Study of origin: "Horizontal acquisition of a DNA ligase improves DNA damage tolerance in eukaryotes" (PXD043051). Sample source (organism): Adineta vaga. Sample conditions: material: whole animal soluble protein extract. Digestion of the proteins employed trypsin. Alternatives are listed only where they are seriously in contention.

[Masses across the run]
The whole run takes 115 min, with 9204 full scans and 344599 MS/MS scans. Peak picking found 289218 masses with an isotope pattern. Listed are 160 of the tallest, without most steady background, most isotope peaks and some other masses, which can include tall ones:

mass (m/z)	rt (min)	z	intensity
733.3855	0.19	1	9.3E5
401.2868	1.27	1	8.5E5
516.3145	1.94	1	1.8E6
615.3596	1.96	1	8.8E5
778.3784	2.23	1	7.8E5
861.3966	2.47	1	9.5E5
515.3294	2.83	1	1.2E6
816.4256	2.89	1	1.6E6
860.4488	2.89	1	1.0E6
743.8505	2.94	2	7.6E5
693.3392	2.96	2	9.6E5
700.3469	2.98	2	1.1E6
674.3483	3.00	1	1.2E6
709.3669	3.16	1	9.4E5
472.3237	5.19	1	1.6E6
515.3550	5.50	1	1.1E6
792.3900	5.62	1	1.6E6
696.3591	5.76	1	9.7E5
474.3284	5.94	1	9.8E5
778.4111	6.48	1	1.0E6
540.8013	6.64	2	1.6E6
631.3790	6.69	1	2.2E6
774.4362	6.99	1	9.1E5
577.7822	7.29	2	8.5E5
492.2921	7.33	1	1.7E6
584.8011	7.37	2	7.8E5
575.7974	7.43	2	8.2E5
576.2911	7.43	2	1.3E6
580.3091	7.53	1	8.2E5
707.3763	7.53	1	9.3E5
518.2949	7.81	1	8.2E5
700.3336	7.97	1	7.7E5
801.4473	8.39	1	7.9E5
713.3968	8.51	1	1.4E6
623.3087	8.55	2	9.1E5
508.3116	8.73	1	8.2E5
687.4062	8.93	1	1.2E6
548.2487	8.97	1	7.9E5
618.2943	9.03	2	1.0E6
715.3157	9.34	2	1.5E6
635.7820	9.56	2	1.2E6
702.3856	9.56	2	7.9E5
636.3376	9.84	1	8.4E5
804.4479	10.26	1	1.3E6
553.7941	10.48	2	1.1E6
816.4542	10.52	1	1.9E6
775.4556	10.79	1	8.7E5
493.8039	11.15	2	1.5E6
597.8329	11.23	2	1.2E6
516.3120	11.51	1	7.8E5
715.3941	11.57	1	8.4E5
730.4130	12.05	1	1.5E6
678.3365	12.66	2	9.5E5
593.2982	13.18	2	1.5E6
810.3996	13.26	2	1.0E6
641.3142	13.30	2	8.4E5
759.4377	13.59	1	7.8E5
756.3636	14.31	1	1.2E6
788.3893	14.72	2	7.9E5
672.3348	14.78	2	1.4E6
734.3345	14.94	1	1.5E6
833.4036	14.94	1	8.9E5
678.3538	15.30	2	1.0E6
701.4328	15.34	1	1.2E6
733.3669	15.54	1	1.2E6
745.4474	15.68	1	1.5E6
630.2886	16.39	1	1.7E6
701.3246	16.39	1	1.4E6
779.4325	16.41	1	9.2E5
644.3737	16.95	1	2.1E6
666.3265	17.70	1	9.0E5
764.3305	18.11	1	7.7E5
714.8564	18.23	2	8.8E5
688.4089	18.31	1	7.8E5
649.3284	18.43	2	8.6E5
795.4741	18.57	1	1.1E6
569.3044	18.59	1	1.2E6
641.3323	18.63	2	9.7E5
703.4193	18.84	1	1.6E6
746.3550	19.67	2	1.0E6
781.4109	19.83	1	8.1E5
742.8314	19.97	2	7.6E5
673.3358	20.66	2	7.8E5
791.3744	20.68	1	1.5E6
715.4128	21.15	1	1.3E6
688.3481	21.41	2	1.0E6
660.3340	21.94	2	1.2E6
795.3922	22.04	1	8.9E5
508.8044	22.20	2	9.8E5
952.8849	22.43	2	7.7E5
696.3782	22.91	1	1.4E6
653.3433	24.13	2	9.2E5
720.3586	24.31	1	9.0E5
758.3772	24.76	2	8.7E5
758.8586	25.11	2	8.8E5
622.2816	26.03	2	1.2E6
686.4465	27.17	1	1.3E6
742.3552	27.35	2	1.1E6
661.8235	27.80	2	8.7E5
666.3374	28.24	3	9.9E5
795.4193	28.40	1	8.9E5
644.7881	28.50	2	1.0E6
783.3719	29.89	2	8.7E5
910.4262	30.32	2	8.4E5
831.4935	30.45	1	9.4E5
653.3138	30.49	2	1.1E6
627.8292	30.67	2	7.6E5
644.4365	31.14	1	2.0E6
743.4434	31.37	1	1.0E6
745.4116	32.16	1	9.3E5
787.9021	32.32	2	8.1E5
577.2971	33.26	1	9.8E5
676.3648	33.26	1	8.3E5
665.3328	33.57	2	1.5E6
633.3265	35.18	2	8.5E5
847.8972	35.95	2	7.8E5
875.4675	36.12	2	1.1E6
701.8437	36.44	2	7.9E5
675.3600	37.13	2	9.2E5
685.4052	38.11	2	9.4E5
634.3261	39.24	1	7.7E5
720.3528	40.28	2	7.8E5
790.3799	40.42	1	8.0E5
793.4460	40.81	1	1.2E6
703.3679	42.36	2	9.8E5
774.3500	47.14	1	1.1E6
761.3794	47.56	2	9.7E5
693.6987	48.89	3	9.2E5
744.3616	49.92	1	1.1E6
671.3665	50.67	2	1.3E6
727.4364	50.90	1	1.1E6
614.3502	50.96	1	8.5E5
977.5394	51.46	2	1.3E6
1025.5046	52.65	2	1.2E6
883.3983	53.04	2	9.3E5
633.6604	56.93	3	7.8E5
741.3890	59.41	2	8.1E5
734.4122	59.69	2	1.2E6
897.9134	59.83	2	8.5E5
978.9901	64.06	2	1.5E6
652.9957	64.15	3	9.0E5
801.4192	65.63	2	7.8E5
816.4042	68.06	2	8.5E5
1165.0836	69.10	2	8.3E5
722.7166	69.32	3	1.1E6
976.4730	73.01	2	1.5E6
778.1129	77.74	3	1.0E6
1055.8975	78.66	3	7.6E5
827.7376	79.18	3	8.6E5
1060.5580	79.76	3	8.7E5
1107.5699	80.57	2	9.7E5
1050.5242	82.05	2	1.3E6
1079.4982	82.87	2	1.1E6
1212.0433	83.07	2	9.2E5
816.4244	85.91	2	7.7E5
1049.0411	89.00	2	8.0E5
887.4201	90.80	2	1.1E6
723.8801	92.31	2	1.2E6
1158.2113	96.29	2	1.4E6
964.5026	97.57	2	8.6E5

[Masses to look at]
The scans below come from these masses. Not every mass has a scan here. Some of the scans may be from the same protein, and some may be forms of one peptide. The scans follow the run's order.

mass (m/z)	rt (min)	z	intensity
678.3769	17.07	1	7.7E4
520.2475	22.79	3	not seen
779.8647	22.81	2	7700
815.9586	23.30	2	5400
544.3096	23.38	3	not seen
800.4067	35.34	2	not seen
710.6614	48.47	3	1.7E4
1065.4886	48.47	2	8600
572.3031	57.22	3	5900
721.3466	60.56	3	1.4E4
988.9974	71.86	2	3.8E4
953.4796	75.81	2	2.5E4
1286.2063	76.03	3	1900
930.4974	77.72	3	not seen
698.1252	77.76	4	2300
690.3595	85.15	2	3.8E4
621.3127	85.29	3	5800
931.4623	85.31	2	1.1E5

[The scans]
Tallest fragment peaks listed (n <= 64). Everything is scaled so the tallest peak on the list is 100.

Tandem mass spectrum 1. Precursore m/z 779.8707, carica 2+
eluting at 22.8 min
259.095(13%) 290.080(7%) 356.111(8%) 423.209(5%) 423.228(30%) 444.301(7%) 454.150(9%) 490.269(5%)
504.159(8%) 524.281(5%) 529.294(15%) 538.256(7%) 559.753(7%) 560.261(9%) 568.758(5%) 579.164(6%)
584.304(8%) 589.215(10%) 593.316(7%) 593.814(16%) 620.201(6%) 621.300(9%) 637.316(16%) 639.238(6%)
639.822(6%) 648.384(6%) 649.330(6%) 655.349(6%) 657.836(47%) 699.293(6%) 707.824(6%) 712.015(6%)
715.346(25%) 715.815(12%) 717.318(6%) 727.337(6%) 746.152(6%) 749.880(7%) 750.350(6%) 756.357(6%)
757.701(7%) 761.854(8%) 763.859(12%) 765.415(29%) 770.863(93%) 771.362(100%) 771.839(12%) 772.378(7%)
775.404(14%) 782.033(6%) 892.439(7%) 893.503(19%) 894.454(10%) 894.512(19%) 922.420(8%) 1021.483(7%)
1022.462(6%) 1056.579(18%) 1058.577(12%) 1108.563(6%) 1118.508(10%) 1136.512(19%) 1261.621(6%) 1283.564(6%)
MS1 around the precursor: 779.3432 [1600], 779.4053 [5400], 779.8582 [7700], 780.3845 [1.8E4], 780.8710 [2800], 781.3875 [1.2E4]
Explained peaks: 423.228 y3 +FEK, 538.256 y4 +D, 637.316 y5 +V, 765.415 y6 +K, 893.503 y7 +K, 1056.579 y8 +Y, 593.316 y9^2+ +E, 657.836 y10^2+ +E, 715.346 y11^2+ +D, 922.420 b7, 1021.483 b8 +V, 1136.512 b9 +D, 568.758 b9^2+, 1283.564 b10 +F, 584.304 y9-H2O^2+, 649.330 y10-NH3^2+, 356.111 b3-H2O, 1118.508 b9-H2O, 559.753 b9-H2O^2+, 770.863 parent-H2O^2+, 771.362 parent-NH3^2+, 259.095 internal EE, 490.269 internal KVDF, 894.512 y7 isotope
Top candidate: EDEEYKKVDFEK (0.99)

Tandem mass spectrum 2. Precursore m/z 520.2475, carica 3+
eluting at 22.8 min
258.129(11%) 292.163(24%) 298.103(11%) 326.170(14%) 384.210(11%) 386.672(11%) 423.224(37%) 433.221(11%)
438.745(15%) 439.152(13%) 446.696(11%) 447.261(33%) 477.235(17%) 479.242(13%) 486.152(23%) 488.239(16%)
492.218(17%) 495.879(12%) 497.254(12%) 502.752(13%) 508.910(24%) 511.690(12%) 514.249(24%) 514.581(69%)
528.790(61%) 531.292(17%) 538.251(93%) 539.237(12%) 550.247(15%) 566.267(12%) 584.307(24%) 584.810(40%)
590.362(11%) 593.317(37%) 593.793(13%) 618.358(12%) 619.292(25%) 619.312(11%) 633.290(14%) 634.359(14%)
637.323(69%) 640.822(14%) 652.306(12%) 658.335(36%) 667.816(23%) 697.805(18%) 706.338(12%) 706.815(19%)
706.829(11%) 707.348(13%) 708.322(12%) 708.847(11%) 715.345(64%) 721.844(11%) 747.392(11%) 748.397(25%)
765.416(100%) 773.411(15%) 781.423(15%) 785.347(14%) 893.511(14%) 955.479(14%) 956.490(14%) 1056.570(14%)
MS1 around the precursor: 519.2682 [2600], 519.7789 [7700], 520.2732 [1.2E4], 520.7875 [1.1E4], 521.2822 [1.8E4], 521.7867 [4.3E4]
Same neutral mass as scan 1, at another charge and at about the same time. Shared peaks include that scan's y3, y4, y5, y6, y7, y8, y9^2+ and y11^2+.
Explained peaks: 423.224 y3 +FEK, 538.251 y4 +D, 637.323 y5 +V, 765.416 y6 +K, 893.511 y7 +K, 447.261 y7^2+, 1056.570 y8 +Y, 528.790 y8^2+, 593.317 y9^2+ +E, 715.345 y11^2+ +DE, 477.235 y11^3+, 706.815 b11^2+, 619.312 y5-H2O, 438.745 y7-NH3^2+, 584.307 y9-H2O^2+, 706.338 y11-H2O^2+, 706.829 y11-NH3^2+, 633.290 b10-H2O^2+, 697.805 b11-H2O^2+, 514.249 parent-H2O^3+, 292.163 internal YK, 550.247 internal EEYK
Top candidate: EDEEYKKVDFEK (0.99)

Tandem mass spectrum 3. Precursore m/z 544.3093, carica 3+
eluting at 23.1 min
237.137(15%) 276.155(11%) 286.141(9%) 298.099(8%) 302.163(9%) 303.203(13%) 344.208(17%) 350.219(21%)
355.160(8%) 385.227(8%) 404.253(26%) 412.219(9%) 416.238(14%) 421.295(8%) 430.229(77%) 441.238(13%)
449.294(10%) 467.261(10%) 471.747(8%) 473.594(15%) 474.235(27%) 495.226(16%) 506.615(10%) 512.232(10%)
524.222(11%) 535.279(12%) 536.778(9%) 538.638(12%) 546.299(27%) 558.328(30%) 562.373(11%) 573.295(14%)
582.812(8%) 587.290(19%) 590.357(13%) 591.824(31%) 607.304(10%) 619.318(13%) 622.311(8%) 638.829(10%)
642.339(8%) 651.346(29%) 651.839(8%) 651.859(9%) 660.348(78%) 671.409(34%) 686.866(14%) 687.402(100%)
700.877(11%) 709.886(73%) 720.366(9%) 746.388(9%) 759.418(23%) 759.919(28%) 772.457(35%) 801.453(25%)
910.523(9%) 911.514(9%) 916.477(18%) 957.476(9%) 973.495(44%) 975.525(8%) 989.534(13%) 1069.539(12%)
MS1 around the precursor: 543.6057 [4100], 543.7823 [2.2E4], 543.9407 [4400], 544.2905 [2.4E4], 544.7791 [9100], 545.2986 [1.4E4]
Explained peaks: nothing assigned
Top candidate: unassigned

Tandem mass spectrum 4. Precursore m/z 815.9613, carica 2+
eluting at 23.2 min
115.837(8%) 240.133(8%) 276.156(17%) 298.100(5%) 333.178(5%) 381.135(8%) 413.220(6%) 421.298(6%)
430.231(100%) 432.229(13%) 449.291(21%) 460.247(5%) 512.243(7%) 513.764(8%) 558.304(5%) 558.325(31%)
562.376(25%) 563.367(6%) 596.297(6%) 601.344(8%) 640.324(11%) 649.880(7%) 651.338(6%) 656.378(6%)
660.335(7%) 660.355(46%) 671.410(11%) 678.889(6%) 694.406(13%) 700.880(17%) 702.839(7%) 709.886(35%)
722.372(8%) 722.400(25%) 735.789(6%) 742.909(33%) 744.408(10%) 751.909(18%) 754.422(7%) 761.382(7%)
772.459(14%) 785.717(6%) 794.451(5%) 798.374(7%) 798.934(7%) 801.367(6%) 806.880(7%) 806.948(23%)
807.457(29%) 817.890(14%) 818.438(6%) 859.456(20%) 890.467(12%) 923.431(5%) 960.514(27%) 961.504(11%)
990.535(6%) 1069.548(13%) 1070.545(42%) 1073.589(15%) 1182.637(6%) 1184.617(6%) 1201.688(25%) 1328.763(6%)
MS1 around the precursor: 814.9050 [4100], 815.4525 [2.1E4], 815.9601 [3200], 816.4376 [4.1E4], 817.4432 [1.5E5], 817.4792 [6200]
Explained peaks: 276.156 y2 +EK, 333.178 y3 +G, 430.231 y4 +P, 558.325 y5 +K, 671.410 y6 +L, 1069.548 y9 +C[+71.0371]HS, 1182.637 y10 +L, 660.355 y11^2+ +H, 709.886 y12^2+ +V, 449.291 b4, 562.376 b5 +L, 960.514 b8 +C[+71.0371]HS, 1073.589 b9 +L, 1201.688 b10 +K, 601.344 b10^2+, 649.880 b11^2+ +P, 742.909 b13^2+ +GE, 651.338 y11-H2O^2+, 700.880 y12-H2O^2+, 806.948 parent-H2O^2+, 807.457 parent-NH3^2+
Top candidate: LVVHLC[+71.0371]HSLKPGEK (0.70)

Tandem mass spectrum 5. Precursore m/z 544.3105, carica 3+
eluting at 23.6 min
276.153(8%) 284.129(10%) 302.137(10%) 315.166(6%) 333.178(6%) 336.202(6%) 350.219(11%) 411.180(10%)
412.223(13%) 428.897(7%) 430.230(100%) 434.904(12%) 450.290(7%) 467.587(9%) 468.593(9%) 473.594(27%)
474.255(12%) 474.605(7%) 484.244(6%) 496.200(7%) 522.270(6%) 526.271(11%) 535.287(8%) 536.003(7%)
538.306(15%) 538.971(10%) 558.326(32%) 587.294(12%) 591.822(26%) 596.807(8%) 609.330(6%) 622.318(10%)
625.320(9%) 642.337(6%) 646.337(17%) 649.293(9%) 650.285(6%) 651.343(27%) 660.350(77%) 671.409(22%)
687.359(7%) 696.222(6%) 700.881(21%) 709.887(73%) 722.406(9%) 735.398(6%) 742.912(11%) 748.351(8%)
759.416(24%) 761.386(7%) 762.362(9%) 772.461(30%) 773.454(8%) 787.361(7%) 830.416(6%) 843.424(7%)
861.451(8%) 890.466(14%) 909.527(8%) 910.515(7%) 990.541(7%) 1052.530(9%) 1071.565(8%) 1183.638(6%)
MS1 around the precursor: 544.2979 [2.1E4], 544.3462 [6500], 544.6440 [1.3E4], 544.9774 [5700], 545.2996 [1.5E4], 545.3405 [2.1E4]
Explained peaks: nothing assigned
Top candidate: unassigned

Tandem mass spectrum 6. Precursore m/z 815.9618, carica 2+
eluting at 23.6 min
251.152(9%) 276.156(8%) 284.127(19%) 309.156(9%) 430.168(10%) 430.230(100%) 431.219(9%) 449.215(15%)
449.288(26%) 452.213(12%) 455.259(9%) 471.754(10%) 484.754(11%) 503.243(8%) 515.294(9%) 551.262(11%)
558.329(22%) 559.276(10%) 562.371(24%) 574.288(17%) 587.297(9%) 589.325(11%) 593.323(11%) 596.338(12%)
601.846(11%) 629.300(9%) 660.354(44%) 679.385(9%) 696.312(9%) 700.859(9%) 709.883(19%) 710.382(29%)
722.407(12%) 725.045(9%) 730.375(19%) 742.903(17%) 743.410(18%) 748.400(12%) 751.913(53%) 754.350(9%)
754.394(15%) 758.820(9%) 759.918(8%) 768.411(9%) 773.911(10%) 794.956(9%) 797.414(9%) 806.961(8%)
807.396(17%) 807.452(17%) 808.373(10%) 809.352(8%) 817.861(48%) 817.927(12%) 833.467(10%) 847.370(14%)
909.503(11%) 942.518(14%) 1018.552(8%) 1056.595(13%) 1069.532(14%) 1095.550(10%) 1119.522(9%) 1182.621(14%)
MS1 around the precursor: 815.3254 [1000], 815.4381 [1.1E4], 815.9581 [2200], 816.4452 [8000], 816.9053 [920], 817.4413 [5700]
Explained peaks: 276.156 y2 +EK, 430.230 y4 +PG, 909.503 y8, 455.259 y8^2+, 1069.532 y9 +C[+57.0215], 1182.621 y10 +L, 660.354 y11^2+ +H, 709.883 y12^2+ +V, 449.288 b4, 562.371 b5 +L, 722.407 b6 +C[+57.0215], 742.903 b13^2+, 806.961 parent-H2O^2+, 807.452 parent-NH3^2+, 284.127 internal PGE, 710.382 y12^2+ isotope, 743.410 b13^2+ isotope
Top candidate: LVVHLC[+57.0215]HSLK[+14.0157]PGEK (0.50)

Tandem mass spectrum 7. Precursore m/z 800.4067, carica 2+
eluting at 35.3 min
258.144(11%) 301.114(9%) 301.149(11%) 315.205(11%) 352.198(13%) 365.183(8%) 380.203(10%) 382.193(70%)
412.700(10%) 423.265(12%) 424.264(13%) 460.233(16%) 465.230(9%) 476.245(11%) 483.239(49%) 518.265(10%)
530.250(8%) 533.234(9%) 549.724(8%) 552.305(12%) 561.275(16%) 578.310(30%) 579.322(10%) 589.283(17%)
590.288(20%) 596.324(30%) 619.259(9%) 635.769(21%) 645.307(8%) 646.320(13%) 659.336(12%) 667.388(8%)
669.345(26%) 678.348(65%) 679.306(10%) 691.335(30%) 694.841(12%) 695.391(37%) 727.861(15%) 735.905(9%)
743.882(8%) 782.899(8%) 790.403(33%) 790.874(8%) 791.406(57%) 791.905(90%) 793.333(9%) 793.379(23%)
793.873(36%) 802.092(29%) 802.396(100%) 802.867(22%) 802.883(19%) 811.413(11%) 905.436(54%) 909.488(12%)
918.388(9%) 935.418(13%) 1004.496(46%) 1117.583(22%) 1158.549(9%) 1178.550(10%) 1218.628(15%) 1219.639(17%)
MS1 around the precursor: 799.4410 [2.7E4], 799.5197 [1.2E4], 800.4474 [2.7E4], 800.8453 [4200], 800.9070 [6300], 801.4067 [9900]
Explained peaks: 476.245 y4, 590.288 y5 +N, 691.335 y6 +T, 790.403 y7 +V, 905.436 y8 +D, 1004.496 y9 +V, 1117.583 y10 +L, 1218.628 y11 +T, 678.348 y12^2+ +H, 382.193 b3 +MLH, 483.239 b4 +T, 596.324 b5 +L, 695.391 b6 +V, 909.488 b8 +DV, 258.144 y2-NH3, 669.345 y12-H2O^2+, 465.230 b4-H2O, 578.310 b5-H2O, 791.406 parent-H2O^2+, 791.905 parent-NH3^2+, 352.198 internal LHT, 1219.639 y11 isotope
Top candidate: MLHTLVDVTNSNQK (0.90)

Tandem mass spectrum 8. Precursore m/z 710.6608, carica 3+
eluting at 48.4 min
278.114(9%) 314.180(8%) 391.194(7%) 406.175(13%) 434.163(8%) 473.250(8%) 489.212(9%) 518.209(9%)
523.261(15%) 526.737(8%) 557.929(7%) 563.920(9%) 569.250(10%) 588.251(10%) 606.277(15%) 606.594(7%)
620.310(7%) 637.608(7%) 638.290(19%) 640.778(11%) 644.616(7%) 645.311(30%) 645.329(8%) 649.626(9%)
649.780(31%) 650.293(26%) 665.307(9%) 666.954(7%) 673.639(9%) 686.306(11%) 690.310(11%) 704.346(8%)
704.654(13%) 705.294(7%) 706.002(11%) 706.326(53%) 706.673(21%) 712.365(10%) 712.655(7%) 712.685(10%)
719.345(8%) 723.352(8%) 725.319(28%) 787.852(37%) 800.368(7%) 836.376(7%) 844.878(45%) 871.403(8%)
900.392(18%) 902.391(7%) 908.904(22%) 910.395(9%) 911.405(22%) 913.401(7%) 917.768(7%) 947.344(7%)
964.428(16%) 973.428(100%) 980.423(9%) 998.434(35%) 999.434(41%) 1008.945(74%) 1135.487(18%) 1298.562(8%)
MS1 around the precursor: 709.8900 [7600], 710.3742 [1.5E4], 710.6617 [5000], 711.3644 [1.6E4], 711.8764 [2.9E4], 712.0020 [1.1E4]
Explained peaks: 523.261 y4, 638.290 y5 +D, 725.319 y6 +S, 911.405 y7 +W, 998.434 y8 +S, 1135.487 y9 +H, 1298.562 y10 +Y, 649.780 y10^2+, 706.326 y11^2+ +I, 787.852 y12^2+ +Y, 844.878 y13^2+ +N, 908.904 y14^2+ +Q, 606.277 y14^3+, 973.428 y15^2+ +E, 1008.945 y16^2+ +A, 719.345 b6, 980.423 y8-H2O, 640.778 y10-H2O^2+, 836.376 y13-NH3^2+, 900.392 y14-NH3^2+, 964.428 y15-H2O^2+, 704.654 parent-H2O^3+, 278.114 internal NY, 406.175 internal QNY, 999.434 y8 isotope
Top candidate: IAEQNYIYHSWSDNYAR (0.99)

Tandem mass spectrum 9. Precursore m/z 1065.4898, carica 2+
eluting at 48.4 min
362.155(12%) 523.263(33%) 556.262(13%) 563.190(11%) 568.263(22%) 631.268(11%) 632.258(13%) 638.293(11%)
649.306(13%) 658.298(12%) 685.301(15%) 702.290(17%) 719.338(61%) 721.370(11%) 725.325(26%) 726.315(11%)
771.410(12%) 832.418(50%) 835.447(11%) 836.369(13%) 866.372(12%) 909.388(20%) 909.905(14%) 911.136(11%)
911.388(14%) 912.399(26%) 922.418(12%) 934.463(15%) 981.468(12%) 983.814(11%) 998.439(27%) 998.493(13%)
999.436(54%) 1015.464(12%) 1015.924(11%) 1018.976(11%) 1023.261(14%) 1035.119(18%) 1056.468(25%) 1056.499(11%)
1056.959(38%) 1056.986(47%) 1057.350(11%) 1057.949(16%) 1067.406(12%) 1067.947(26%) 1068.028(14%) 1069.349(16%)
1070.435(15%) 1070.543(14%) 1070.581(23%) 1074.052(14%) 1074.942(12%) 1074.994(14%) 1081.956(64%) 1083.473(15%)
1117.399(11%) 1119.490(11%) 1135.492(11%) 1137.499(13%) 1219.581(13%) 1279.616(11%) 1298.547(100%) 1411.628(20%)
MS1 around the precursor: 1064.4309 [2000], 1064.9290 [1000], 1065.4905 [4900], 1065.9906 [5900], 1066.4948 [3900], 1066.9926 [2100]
Same neutral mass as scan 8, in a different charge state and at about the same time. The peaks in common include that scan's b6, y4, y5, y6, y7, y8, y9 and y10.
Explained peaks: 523.263 y4, 638.293 y5 +D, 725.325 y6 +S, 911.388 y7 +W, 998.439 y8 +S, 1135.492 y9 +H, 1298.547 y10 +Y, 1411.628 y11 +I, 556.262 b5, 719.338 b6 +Y, 832.418 b7 +I, 1219.581 b10 +YHS, 836.369 y13-NH3^2+, 1056.468 parent-H2O^2+, 1056.986 parent-NH3^2+
Top candidate: IAEQNYIYHSWSDNYAR (0.99)

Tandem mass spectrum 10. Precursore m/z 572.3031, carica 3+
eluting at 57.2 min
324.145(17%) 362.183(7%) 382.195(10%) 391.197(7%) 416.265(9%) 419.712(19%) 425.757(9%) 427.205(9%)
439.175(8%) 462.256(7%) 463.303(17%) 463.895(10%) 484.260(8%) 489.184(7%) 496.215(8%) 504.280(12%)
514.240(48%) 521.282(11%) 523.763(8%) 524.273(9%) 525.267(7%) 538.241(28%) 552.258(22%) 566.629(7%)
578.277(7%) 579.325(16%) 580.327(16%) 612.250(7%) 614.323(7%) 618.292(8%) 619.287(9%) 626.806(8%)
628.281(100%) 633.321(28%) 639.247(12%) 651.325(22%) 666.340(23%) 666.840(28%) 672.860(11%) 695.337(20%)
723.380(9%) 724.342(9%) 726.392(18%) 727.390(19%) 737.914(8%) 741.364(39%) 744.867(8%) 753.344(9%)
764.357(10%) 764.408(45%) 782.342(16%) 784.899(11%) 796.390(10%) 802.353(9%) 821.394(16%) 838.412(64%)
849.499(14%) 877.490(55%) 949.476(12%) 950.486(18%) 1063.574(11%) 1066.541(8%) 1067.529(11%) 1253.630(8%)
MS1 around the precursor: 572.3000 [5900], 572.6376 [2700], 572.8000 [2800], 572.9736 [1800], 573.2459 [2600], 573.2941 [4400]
Explained peaks: 416.265 y3 +LQR, 579.325 y4 +Y, 726.392 y5 +F, 950.486 y7 +SH, 1063.574 y8 +I, 666.340 y10^2+ +HM, 521.282 b5, 566.629 parent-NH3^3+, 666.840 y10^2+ isotope
Top candidate: GNVIHMISHFYLQR (0.90)

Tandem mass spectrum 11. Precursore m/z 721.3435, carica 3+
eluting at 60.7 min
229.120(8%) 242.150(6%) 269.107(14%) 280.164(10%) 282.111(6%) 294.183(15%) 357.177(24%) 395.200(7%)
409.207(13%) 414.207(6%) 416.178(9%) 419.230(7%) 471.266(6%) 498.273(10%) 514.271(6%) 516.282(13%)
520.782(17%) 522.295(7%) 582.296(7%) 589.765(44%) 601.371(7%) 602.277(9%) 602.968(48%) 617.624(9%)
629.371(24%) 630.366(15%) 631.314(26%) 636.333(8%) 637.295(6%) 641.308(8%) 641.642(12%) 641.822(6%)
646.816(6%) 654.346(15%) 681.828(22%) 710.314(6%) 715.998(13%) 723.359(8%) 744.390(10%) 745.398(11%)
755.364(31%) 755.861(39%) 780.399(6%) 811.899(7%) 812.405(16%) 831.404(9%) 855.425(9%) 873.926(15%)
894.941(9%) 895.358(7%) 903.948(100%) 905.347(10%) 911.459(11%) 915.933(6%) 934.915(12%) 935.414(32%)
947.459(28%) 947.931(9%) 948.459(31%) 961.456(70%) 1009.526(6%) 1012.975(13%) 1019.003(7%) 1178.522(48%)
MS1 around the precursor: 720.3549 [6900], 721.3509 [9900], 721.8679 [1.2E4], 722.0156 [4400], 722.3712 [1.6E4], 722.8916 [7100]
Explained peaks: 294.183 y2 +FK, 409.207 y3 +D, 522.295 y4 +I, 911.459 y7 +NQF, 641.822 y10^2+ +QDK, 873.926 y14^2+, 947.459 y15^2+ +F, 1012.975 y16^2+ +M, 269.107 b2 +HM, 416.178 b3 +F, 602.277 b5 +SV, 934.915 b15^2+, 780.399 y6-NH3
Top candidate: HMFSVYDQDKNQFIDFK (0.99)

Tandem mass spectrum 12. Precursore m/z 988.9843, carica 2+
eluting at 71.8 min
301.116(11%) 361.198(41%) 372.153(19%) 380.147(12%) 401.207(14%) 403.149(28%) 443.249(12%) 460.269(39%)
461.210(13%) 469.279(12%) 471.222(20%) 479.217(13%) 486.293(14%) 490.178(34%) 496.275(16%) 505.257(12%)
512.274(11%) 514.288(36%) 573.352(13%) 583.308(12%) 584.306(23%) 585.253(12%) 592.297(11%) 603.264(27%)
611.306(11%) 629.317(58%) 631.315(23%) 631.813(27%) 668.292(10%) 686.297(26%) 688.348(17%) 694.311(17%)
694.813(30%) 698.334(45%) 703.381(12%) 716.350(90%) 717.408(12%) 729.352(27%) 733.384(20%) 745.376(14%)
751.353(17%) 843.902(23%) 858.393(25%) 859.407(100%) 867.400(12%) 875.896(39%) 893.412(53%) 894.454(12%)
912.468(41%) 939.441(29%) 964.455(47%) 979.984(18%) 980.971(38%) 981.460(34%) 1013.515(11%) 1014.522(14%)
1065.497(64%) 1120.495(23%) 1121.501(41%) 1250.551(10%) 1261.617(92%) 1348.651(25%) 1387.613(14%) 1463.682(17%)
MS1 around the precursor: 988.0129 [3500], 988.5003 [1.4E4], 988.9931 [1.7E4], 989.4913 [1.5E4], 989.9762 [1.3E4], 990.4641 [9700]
Explained peaks: nothing assigned
Top candidate: none found

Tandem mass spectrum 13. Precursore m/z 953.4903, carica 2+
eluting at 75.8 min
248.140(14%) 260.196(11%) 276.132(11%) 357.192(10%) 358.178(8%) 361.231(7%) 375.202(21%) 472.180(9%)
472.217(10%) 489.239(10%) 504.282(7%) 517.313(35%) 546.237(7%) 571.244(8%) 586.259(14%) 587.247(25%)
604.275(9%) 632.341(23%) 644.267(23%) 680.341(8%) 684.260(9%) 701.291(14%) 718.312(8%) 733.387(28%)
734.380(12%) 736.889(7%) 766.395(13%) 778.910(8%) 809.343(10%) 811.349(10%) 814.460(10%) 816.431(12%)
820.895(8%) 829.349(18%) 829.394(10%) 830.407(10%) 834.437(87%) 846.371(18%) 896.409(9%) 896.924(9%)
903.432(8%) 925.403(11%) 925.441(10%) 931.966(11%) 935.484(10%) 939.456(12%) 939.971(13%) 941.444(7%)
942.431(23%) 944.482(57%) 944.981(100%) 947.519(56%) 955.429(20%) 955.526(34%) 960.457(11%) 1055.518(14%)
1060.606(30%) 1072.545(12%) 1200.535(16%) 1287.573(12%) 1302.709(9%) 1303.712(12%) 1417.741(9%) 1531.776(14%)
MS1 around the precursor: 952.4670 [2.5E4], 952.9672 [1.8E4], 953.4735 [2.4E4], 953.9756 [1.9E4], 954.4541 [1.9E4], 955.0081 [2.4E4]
Explained peaks: 260.196 y2 +LK, 517.313 y4 +WA, 632.341 y5 +D, 733.387 y6 +T, 834.437 y7 +T, 947.519 y8 +I, 1060.606 y9 +L, 1302.709 y12 +GGQ, 1417.741 y13 +D, 1531.776 y14 +N, 766.395 y14^2+, 276.132 b2 +QF, 375.202 b3 +V, 489.239 b4 +N, 604.275 b5 +D, 718.312 b7 +GG, 846.371 b8 +Q, 1072.545 b10 +LI, 816.431 y7-H2O, 357.192 b3-H2O, 358.178 b3-NH3, 472.217 b4-NH3, 586.259 b5-H2O, 587.247 b5-NH3, 644.267 b6-NH3, 701.291 b7-NH3, 829.349 b8-NH3, 941.444 b9-H2O, 942.431 b9-NH3, 1055.518 b10-NH3, 248.140 a2, 944.482 parent-H2O^2+, 944.981 parent-NH3^2+, 1303.712 y12 isotope
Top candidate: QFVNDGGQLITTDWALK (0.50); else QFVNDGGQIITTDWALK (0.50)

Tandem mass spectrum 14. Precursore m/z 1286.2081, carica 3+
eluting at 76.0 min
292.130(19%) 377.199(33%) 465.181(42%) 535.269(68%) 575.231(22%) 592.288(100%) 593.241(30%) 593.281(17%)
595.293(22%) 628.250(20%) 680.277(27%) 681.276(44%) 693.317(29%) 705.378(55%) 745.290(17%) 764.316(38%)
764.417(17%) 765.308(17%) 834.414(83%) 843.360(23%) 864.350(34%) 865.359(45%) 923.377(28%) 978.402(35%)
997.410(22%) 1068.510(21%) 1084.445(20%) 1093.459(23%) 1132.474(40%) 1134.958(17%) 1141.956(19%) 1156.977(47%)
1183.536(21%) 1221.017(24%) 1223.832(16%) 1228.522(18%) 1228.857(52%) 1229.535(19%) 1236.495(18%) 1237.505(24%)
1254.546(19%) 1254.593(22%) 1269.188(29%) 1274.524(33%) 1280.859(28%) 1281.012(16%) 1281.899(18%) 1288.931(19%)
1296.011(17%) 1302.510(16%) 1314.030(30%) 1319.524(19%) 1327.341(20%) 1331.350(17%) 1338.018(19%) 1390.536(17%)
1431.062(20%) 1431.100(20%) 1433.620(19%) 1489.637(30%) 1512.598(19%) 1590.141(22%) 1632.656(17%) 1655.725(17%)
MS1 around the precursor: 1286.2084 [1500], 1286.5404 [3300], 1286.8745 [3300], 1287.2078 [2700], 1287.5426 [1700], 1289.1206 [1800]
Explained peaks: 377.199 y3 +MAR, 535.269 y5 +SA, 592.288 y6 +G, 705.378 y7 +L, 834.414 y8 +E, 1068.510 y10 +AY, 1183.536 y11 +D, 1254.593 y12 +A, 1314.030 y23^2+, 1228.522 b21^2+
Top candidate: MYQQTYSGASLTQHNDVC[+57.0215]QNEM[+15.9949]ADAYELGSAMAR (0.85); else M[+15.9949]YQQTYSGASLTQHNDVC[+57.0215]QNEMADAYELGSAMAR (0.05)

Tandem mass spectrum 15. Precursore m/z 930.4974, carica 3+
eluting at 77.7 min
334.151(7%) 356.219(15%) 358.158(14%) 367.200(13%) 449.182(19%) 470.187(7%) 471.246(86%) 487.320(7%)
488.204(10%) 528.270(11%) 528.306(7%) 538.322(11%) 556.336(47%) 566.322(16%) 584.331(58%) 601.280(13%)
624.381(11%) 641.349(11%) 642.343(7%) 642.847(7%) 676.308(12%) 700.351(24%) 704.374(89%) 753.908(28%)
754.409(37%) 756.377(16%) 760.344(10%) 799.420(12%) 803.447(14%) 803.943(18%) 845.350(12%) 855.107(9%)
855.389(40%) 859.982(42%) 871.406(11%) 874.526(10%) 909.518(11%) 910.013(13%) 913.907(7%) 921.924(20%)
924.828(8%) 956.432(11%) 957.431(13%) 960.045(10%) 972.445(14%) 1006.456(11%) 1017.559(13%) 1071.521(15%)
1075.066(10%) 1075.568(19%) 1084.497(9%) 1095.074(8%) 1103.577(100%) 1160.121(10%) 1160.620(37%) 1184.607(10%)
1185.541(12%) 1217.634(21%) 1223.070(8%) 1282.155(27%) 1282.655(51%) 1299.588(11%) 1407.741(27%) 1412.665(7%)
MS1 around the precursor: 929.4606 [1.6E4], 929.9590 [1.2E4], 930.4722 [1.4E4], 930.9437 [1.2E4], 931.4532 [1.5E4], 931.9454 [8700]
Explained peaks: 487.320 y4, 624.381 y5 +H, 874.526 y7 +HI, 1407.741 y12, 704.374 y12^2+, 753.908 y13^2+ +V, 803.447 y14^2+ +V, 859.982 y15^2+ +I, 909.518 y16^2+ +V, 960.045 y17^2+ +T, 1017.559 y18^2+ +D, 1075.066 y19^2+ +D, 1103.577 y20^2+ +G, 1160.121 y21^2+ +I, 1282.155 y23^2+ +DE, 855.107 y23^3+, 471.246 b4, 584.331 b5 +I, 641.349 b6 +G, 756.377 b7 +D, 871.406 b8 +D, 972.445 b9 +T, 1071.521 b10 +V, 1184.607 b11 +I, 1095.074 y20-NH3^2+, 566.322 b5-H2O, 556.336 a5, 924.828 parent-NH3^3+, 754.409 y13^2+ isotope, 803.943 y14^2+ isotope, 910.013 y16^2+ isotope, 1075.568 y19^2+ isotope, 1282.655 y23^2+ isotope
Top candidate: LLDEIGDDTVIVVPGTYDHIHQVLK (0.95)
Probable second peptide in the scan: FWDLNTQTPFDEYGK (2+), giving 367.200 y3, 449.182 b3, 676.308 b5, 855.389 y7, 956.432 y8, 1084.497 y9, 1185.541 y10, 1299.588 y11, 1412.665 y12

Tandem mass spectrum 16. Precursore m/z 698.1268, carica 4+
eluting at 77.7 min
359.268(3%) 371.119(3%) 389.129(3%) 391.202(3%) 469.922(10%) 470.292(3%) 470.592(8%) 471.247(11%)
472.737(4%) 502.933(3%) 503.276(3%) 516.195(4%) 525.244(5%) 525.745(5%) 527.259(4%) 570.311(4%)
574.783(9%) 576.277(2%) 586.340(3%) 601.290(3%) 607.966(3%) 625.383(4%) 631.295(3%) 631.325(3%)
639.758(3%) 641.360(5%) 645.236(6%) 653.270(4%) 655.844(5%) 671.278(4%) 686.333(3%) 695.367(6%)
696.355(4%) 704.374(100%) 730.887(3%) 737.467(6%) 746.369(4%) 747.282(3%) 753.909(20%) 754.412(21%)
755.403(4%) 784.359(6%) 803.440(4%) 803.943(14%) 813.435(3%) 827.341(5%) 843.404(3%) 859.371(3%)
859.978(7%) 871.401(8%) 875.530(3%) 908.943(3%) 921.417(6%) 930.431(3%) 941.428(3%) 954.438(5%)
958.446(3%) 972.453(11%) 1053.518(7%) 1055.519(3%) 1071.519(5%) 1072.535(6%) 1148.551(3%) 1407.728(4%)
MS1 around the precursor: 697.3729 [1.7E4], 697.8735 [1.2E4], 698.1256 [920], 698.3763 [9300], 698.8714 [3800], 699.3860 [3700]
Same neutral mass as scan 15, in a different charge state and at about the same time. The peaks in common include that scan's b8, b9, b10, y12, y12^2+, y13^2+, y14^2+ and y15^2+.
Explained peaks: 359.268 y3 +VLK, 737.467 y6 +IHQ, 655.844 y11^2+, 1407.728 y12 +P, 704.374 y12^2+, 469.922 y12^3+, 753.909 y13^2+ +V, 502.933 y13^3+, 803.440 y14^2+ +V, 859.978 y15^2+ +I, 471.247 b4, 641.360 b6 +IG, 871.401 b8 +DD, 972.453 b9 +T, 1071.519 b10 +V, 470.292 y4-NH3, 695.367 y12-H2O^2+, 954.438 b9-H2O, 1053.518 b10-H2O, 843.404 a8, 389.129 internal GDDT, 671.278 internal PGTYDH, 754.412 y13^2+ isotope
Top candidate: LLDEIGDDTVIVVPGTYDHIHQVLK (0.90)

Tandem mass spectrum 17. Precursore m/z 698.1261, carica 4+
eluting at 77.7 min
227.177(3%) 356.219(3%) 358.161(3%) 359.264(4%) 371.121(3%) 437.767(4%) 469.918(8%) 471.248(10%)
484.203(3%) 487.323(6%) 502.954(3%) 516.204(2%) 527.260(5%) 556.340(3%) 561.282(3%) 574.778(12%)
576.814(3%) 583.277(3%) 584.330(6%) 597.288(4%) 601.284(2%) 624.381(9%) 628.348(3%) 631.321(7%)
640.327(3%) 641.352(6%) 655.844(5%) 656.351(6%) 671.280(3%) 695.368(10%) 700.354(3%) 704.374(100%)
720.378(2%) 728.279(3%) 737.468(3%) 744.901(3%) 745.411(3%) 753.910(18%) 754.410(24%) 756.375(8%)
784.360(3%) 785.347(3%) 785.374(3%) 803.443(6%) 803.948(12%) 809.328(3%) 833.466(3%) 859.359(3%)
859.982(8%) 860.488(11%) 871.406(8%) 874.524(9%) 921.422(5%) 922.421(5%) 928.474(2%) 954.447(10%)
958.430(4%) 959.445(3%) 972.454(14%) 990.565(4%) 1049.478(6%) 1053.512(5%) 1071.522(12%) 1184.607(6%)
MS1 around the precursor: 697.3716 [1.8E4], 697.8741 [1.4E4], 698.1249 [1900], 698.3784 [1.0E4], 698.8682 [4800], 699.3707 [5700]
The same precursor as scan 16 and at about the same time. Recurring here: scan 16's y3, y6, y11^2+, y12^2+, y12^3+, y13^2+, y14^2+ and y15^2+.
Explained peaks: 359.264 y3 +VLK, 487.323 y4 +Q, 624.381 y5 +H, 737.468 y6 +I, 874.524 y7 +H, 437.767 y7^2+, 576.814 y9^2+ +YD, 655.844 y11^2+ +GT, 704.374 y12^2+ +P, 469.918 y12^3+, 753.910 y13^2+ +V, 803.443 y14^2+ +V, 859.982 y15^2+ +I, 227.177 b2 +LL, 471.248 b4 +DE, 584.330 b5 +I, 641.352 b6 +G, 756.375 b7 +D, 871.406 b8 +D, 972.454 b9 +T, 1071.522 b10 +V, 1184.607 b11 +I, 695.368 y12-H2O^2+, 744.901 y13-H2O^2+, 954.447 b9-H2O, 1053.512 b10-H2O, 358.161 internal LDE, 671.280 internal PGTYDH, 656.351 y11^2+ isotope, 754.410 y13^2+ isotope, 860.488 y15^2+ isotope
Top candidate: LLDEIGDDTVIVVPGTYDHIHQVLK (0.99)

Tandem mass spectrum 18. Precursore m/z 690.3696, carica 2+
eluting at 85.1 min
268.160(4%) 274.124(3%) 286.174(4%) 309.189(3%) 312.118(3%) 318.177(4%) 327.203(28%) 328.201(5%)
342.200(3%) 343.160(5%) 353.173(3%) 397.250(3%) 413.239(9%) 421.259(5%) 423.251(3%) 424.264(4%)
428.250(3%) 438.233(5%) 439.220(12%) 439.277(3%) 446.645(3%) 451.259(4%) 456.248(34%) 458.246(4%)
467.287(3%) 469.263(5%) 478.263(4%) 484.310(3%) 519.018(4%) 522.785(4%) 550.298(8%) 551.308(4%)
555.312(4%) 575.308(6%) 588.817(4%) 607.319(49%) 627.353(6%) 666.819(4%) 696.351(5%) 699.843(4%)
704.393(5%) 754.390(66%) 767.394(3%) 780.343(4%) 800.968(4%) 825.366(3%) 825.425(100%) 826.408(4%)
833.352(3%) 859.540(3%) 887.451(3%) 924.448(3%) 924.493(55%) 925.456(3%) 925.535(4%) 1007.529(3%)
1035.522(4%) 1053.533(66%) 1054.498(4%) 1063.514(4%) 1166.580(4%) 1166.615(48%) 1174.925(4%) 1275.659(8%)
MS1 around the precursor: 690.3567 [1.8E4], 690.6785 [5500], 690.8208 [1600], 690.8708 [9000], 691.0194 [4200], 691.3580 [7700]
Explained peaks: 421.259 y3 +FVR, 550.298 y4 +E, 607.319 y5 +G, 754.390 y6 +F, 825.425 y7 +A, 924.493 y8 +V, 1053.533 y9 +E, 1166.615 y10 +L, 327.203 b3 +NVL, 456.248 b4 +E, 555.312 b5 +V, 1035.522 y9-H2O, 575.308 y10-NH3^2+, 309.189 b3-H2O, 438.233 b4-H2O, 439.220 b4-NH3, 428.250 a4, 342.200 internal VLE, 413.239 internal LEVA
Top candidate: NVLEVAFGEFVR (0.99)

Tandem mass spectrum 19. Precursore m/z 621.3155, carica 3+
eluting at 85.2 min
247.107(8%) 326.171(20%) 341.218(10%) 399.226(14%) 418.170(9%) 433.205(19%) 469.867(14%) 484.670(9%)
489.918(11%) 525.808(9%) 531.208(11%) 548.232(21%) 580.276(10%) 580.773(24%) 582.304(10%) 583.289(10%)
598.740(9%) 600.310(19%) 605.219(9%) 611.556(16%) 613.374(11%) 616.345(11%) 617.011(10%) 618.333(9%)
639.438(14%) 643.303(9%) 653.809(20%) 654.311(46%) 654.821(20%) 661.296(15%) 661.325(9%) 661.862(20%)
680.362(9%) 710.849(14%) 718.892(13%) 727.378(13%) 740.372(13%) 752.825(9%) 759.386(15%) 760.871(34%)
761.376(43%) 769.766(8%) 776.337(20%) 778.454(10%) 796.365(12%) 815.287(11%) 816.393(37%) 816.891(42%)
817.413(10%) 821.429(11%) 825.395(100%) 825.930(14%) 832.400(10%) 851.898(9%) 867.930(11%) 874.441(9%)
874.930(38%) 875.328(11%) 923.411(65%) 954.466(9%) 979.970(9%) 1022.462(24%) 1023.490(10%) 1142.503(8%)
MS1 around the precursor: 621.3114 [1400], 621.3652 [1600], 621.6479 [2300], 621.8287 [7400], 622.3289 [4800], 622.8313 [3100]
Explained peaks: 433.205 y4, 548.232 y5 +D, 661.325 y6 +L, 776.337 y7 +D, 923.411 y8 +F, 580.276 y10^2+ +HV, 653.809 y11^2+ +F, 760.871 y13^2+ +TL, 825.395 y14^2+ +E, 874.930 y15^2+ +V, 531.208 y5-NH3, 643.303 y6-H2O, 1142.503 y10-NH3, 816.393 y14-H2O^2+, 816.891 y14-NH3^2+, 761.376 y13^2+ isotope
Top candidate: LVETLFHVFDLDNDGK (0.99)

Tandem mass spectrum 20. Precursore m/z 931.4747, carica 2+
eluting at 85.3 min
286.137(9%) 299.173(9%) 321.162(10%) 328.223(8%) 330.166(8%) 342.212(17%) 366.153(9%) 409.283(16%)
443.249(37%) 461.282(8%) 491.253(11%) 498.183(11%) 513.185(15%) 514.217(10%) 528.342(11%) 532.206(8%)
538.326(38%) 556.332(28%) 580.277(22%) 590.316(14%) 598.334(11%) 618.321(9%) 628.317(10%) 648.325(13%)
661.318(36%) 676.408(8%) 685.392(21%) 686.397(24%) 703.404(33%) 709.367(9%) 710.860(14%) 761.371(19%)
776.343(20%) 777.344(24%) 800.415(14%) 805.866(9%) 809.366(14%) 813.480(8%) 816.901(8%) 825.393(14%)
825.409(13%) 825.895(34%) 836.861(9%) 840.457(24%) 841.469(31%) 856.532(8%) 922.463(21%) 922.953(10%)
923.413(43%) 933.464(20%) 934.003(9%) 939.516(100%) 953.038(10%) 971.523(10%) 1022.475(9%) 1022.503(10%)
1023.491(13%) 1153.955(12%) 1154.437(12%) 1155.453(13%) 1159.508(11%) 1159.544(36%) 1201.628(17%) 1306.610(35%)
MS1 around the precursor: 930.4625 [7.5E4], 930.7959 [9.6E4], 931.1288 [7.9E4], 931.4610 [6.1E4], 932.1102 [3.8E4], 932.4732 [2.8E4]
Same neutral mass as scan 19, in a different charge state and at about the same time. Shared peaks include scan 19's y6, y7, y8, y10^2+ and y14^2+.
Explained peaks: 661.318 y6, 776.343 y7 +D, 923.413 y8 +F, 1022.475 y9 +V, 1159.544 y10 +H, 580.277 y10^2+, 1306.610 y11 +F, 825.393 y14^2+ +ETL, 443.249 b4, 556.332 b5 +L, 703.404 b6 +F, 840.457 b7 +H, 939.516 b8 +V, 1201.628 b10 +FD, 538.326 b5-H2O, 685.392 b6-H2O, 528.342 a5, 922.463 parent-H2O^2+, 922.953 parent-NH3^2+, 330.166 internal VET, 491.253 internal ETLF
Top candidate: LVETLFHVFDLDNDGK (0.99)

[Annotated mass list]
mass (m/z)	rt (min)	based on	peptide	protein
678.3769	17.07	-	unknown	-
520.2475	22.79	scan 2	EDEEYKKVDFEK	acetyl-CoA C-acetyltransferase (A0A819NR71)
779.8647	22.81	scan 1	EDEEYKKVDFEK	acetyl-CoA C-acetyltransferase (A0A819NR71)
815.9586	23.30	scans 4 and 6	LVVHLC[+71.0371]HSLKPGEK (uncertain)	acetyl-CoA C-acetyltransferase (A0A819NR71), if the peptide is right
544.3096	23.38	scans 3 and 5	unknown	-
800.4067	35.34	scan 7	MLHTLVDVTNSNQK	EF-hand domain-containing protein (A0A814GQ34)
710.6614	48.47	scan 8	IAEQNYIYHSWSDNYAR	Peptidase C51 domain-containing protein (A0A814TIX3)
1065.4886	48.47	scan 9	IAEQNYIYHSWSDNYAR	Peptidase C51 domain-containing protein (A0A814TIX3)
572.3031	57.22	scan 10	GNVIHMISHFYLQR	Uncharacterized protein (A0A813UNP5)
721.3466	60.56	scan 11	HMFSVYDQDKNQFIDFK	EF-hand domain-containing protein (A0A814GQ34)
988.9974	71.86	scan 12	unknown	-
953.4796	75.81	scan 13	QFVNDGGQLITTDWALK (I or L uncertain)	Uncharacterized protein (A0A813UNP5)
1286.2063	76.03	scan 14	MYQQTYSGASLTQHNDVC[+57.0215]QNEM[+15.9949]ADAYELGSAMAR (site uncertain)	Uncharacterized protein (A0A813UNP5)
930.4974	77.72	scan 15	LLDEIGDDTVIVVPGTYDHIHQVLK	a variant or close relative of Uncharacterized protein (A0A813UNP5)
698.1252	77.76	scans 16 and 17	LLDEIGDDTVIVVPGTYDHIHQVLK	a variant or close relative of Uncharacterized protein (A0A813UNP5)
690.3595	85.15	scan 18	NVLEVAFGEFVR	Uncharacterized protein (A0A813UNP5)
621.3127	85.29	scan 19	LVETLFHVFDLDNDGK	EF-hand domain-containing protein (A0A814GQ34)
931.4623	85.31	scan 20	LVETLFHVFDLDNDGK	EF-hand domain-containing protein (A0A814GQ34)

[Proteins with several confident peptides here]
- Scans 7, 11, 19 and 20: 3 peptides of EF-hand domain-containing protein (EDS130_LOCUS14802, A0A814GQ34, Adineta ricciae). These scans cover residues 845-861, 878-893 and 902-915 of its 1193 residues.
- Scans 10, 13, 14, 15, 16, 17 and 18: 5 peptides of Uncharacterized protein (EDS130_LOCUS6298, A0A813UNP5, Adineta ricciae) or of its close relatives.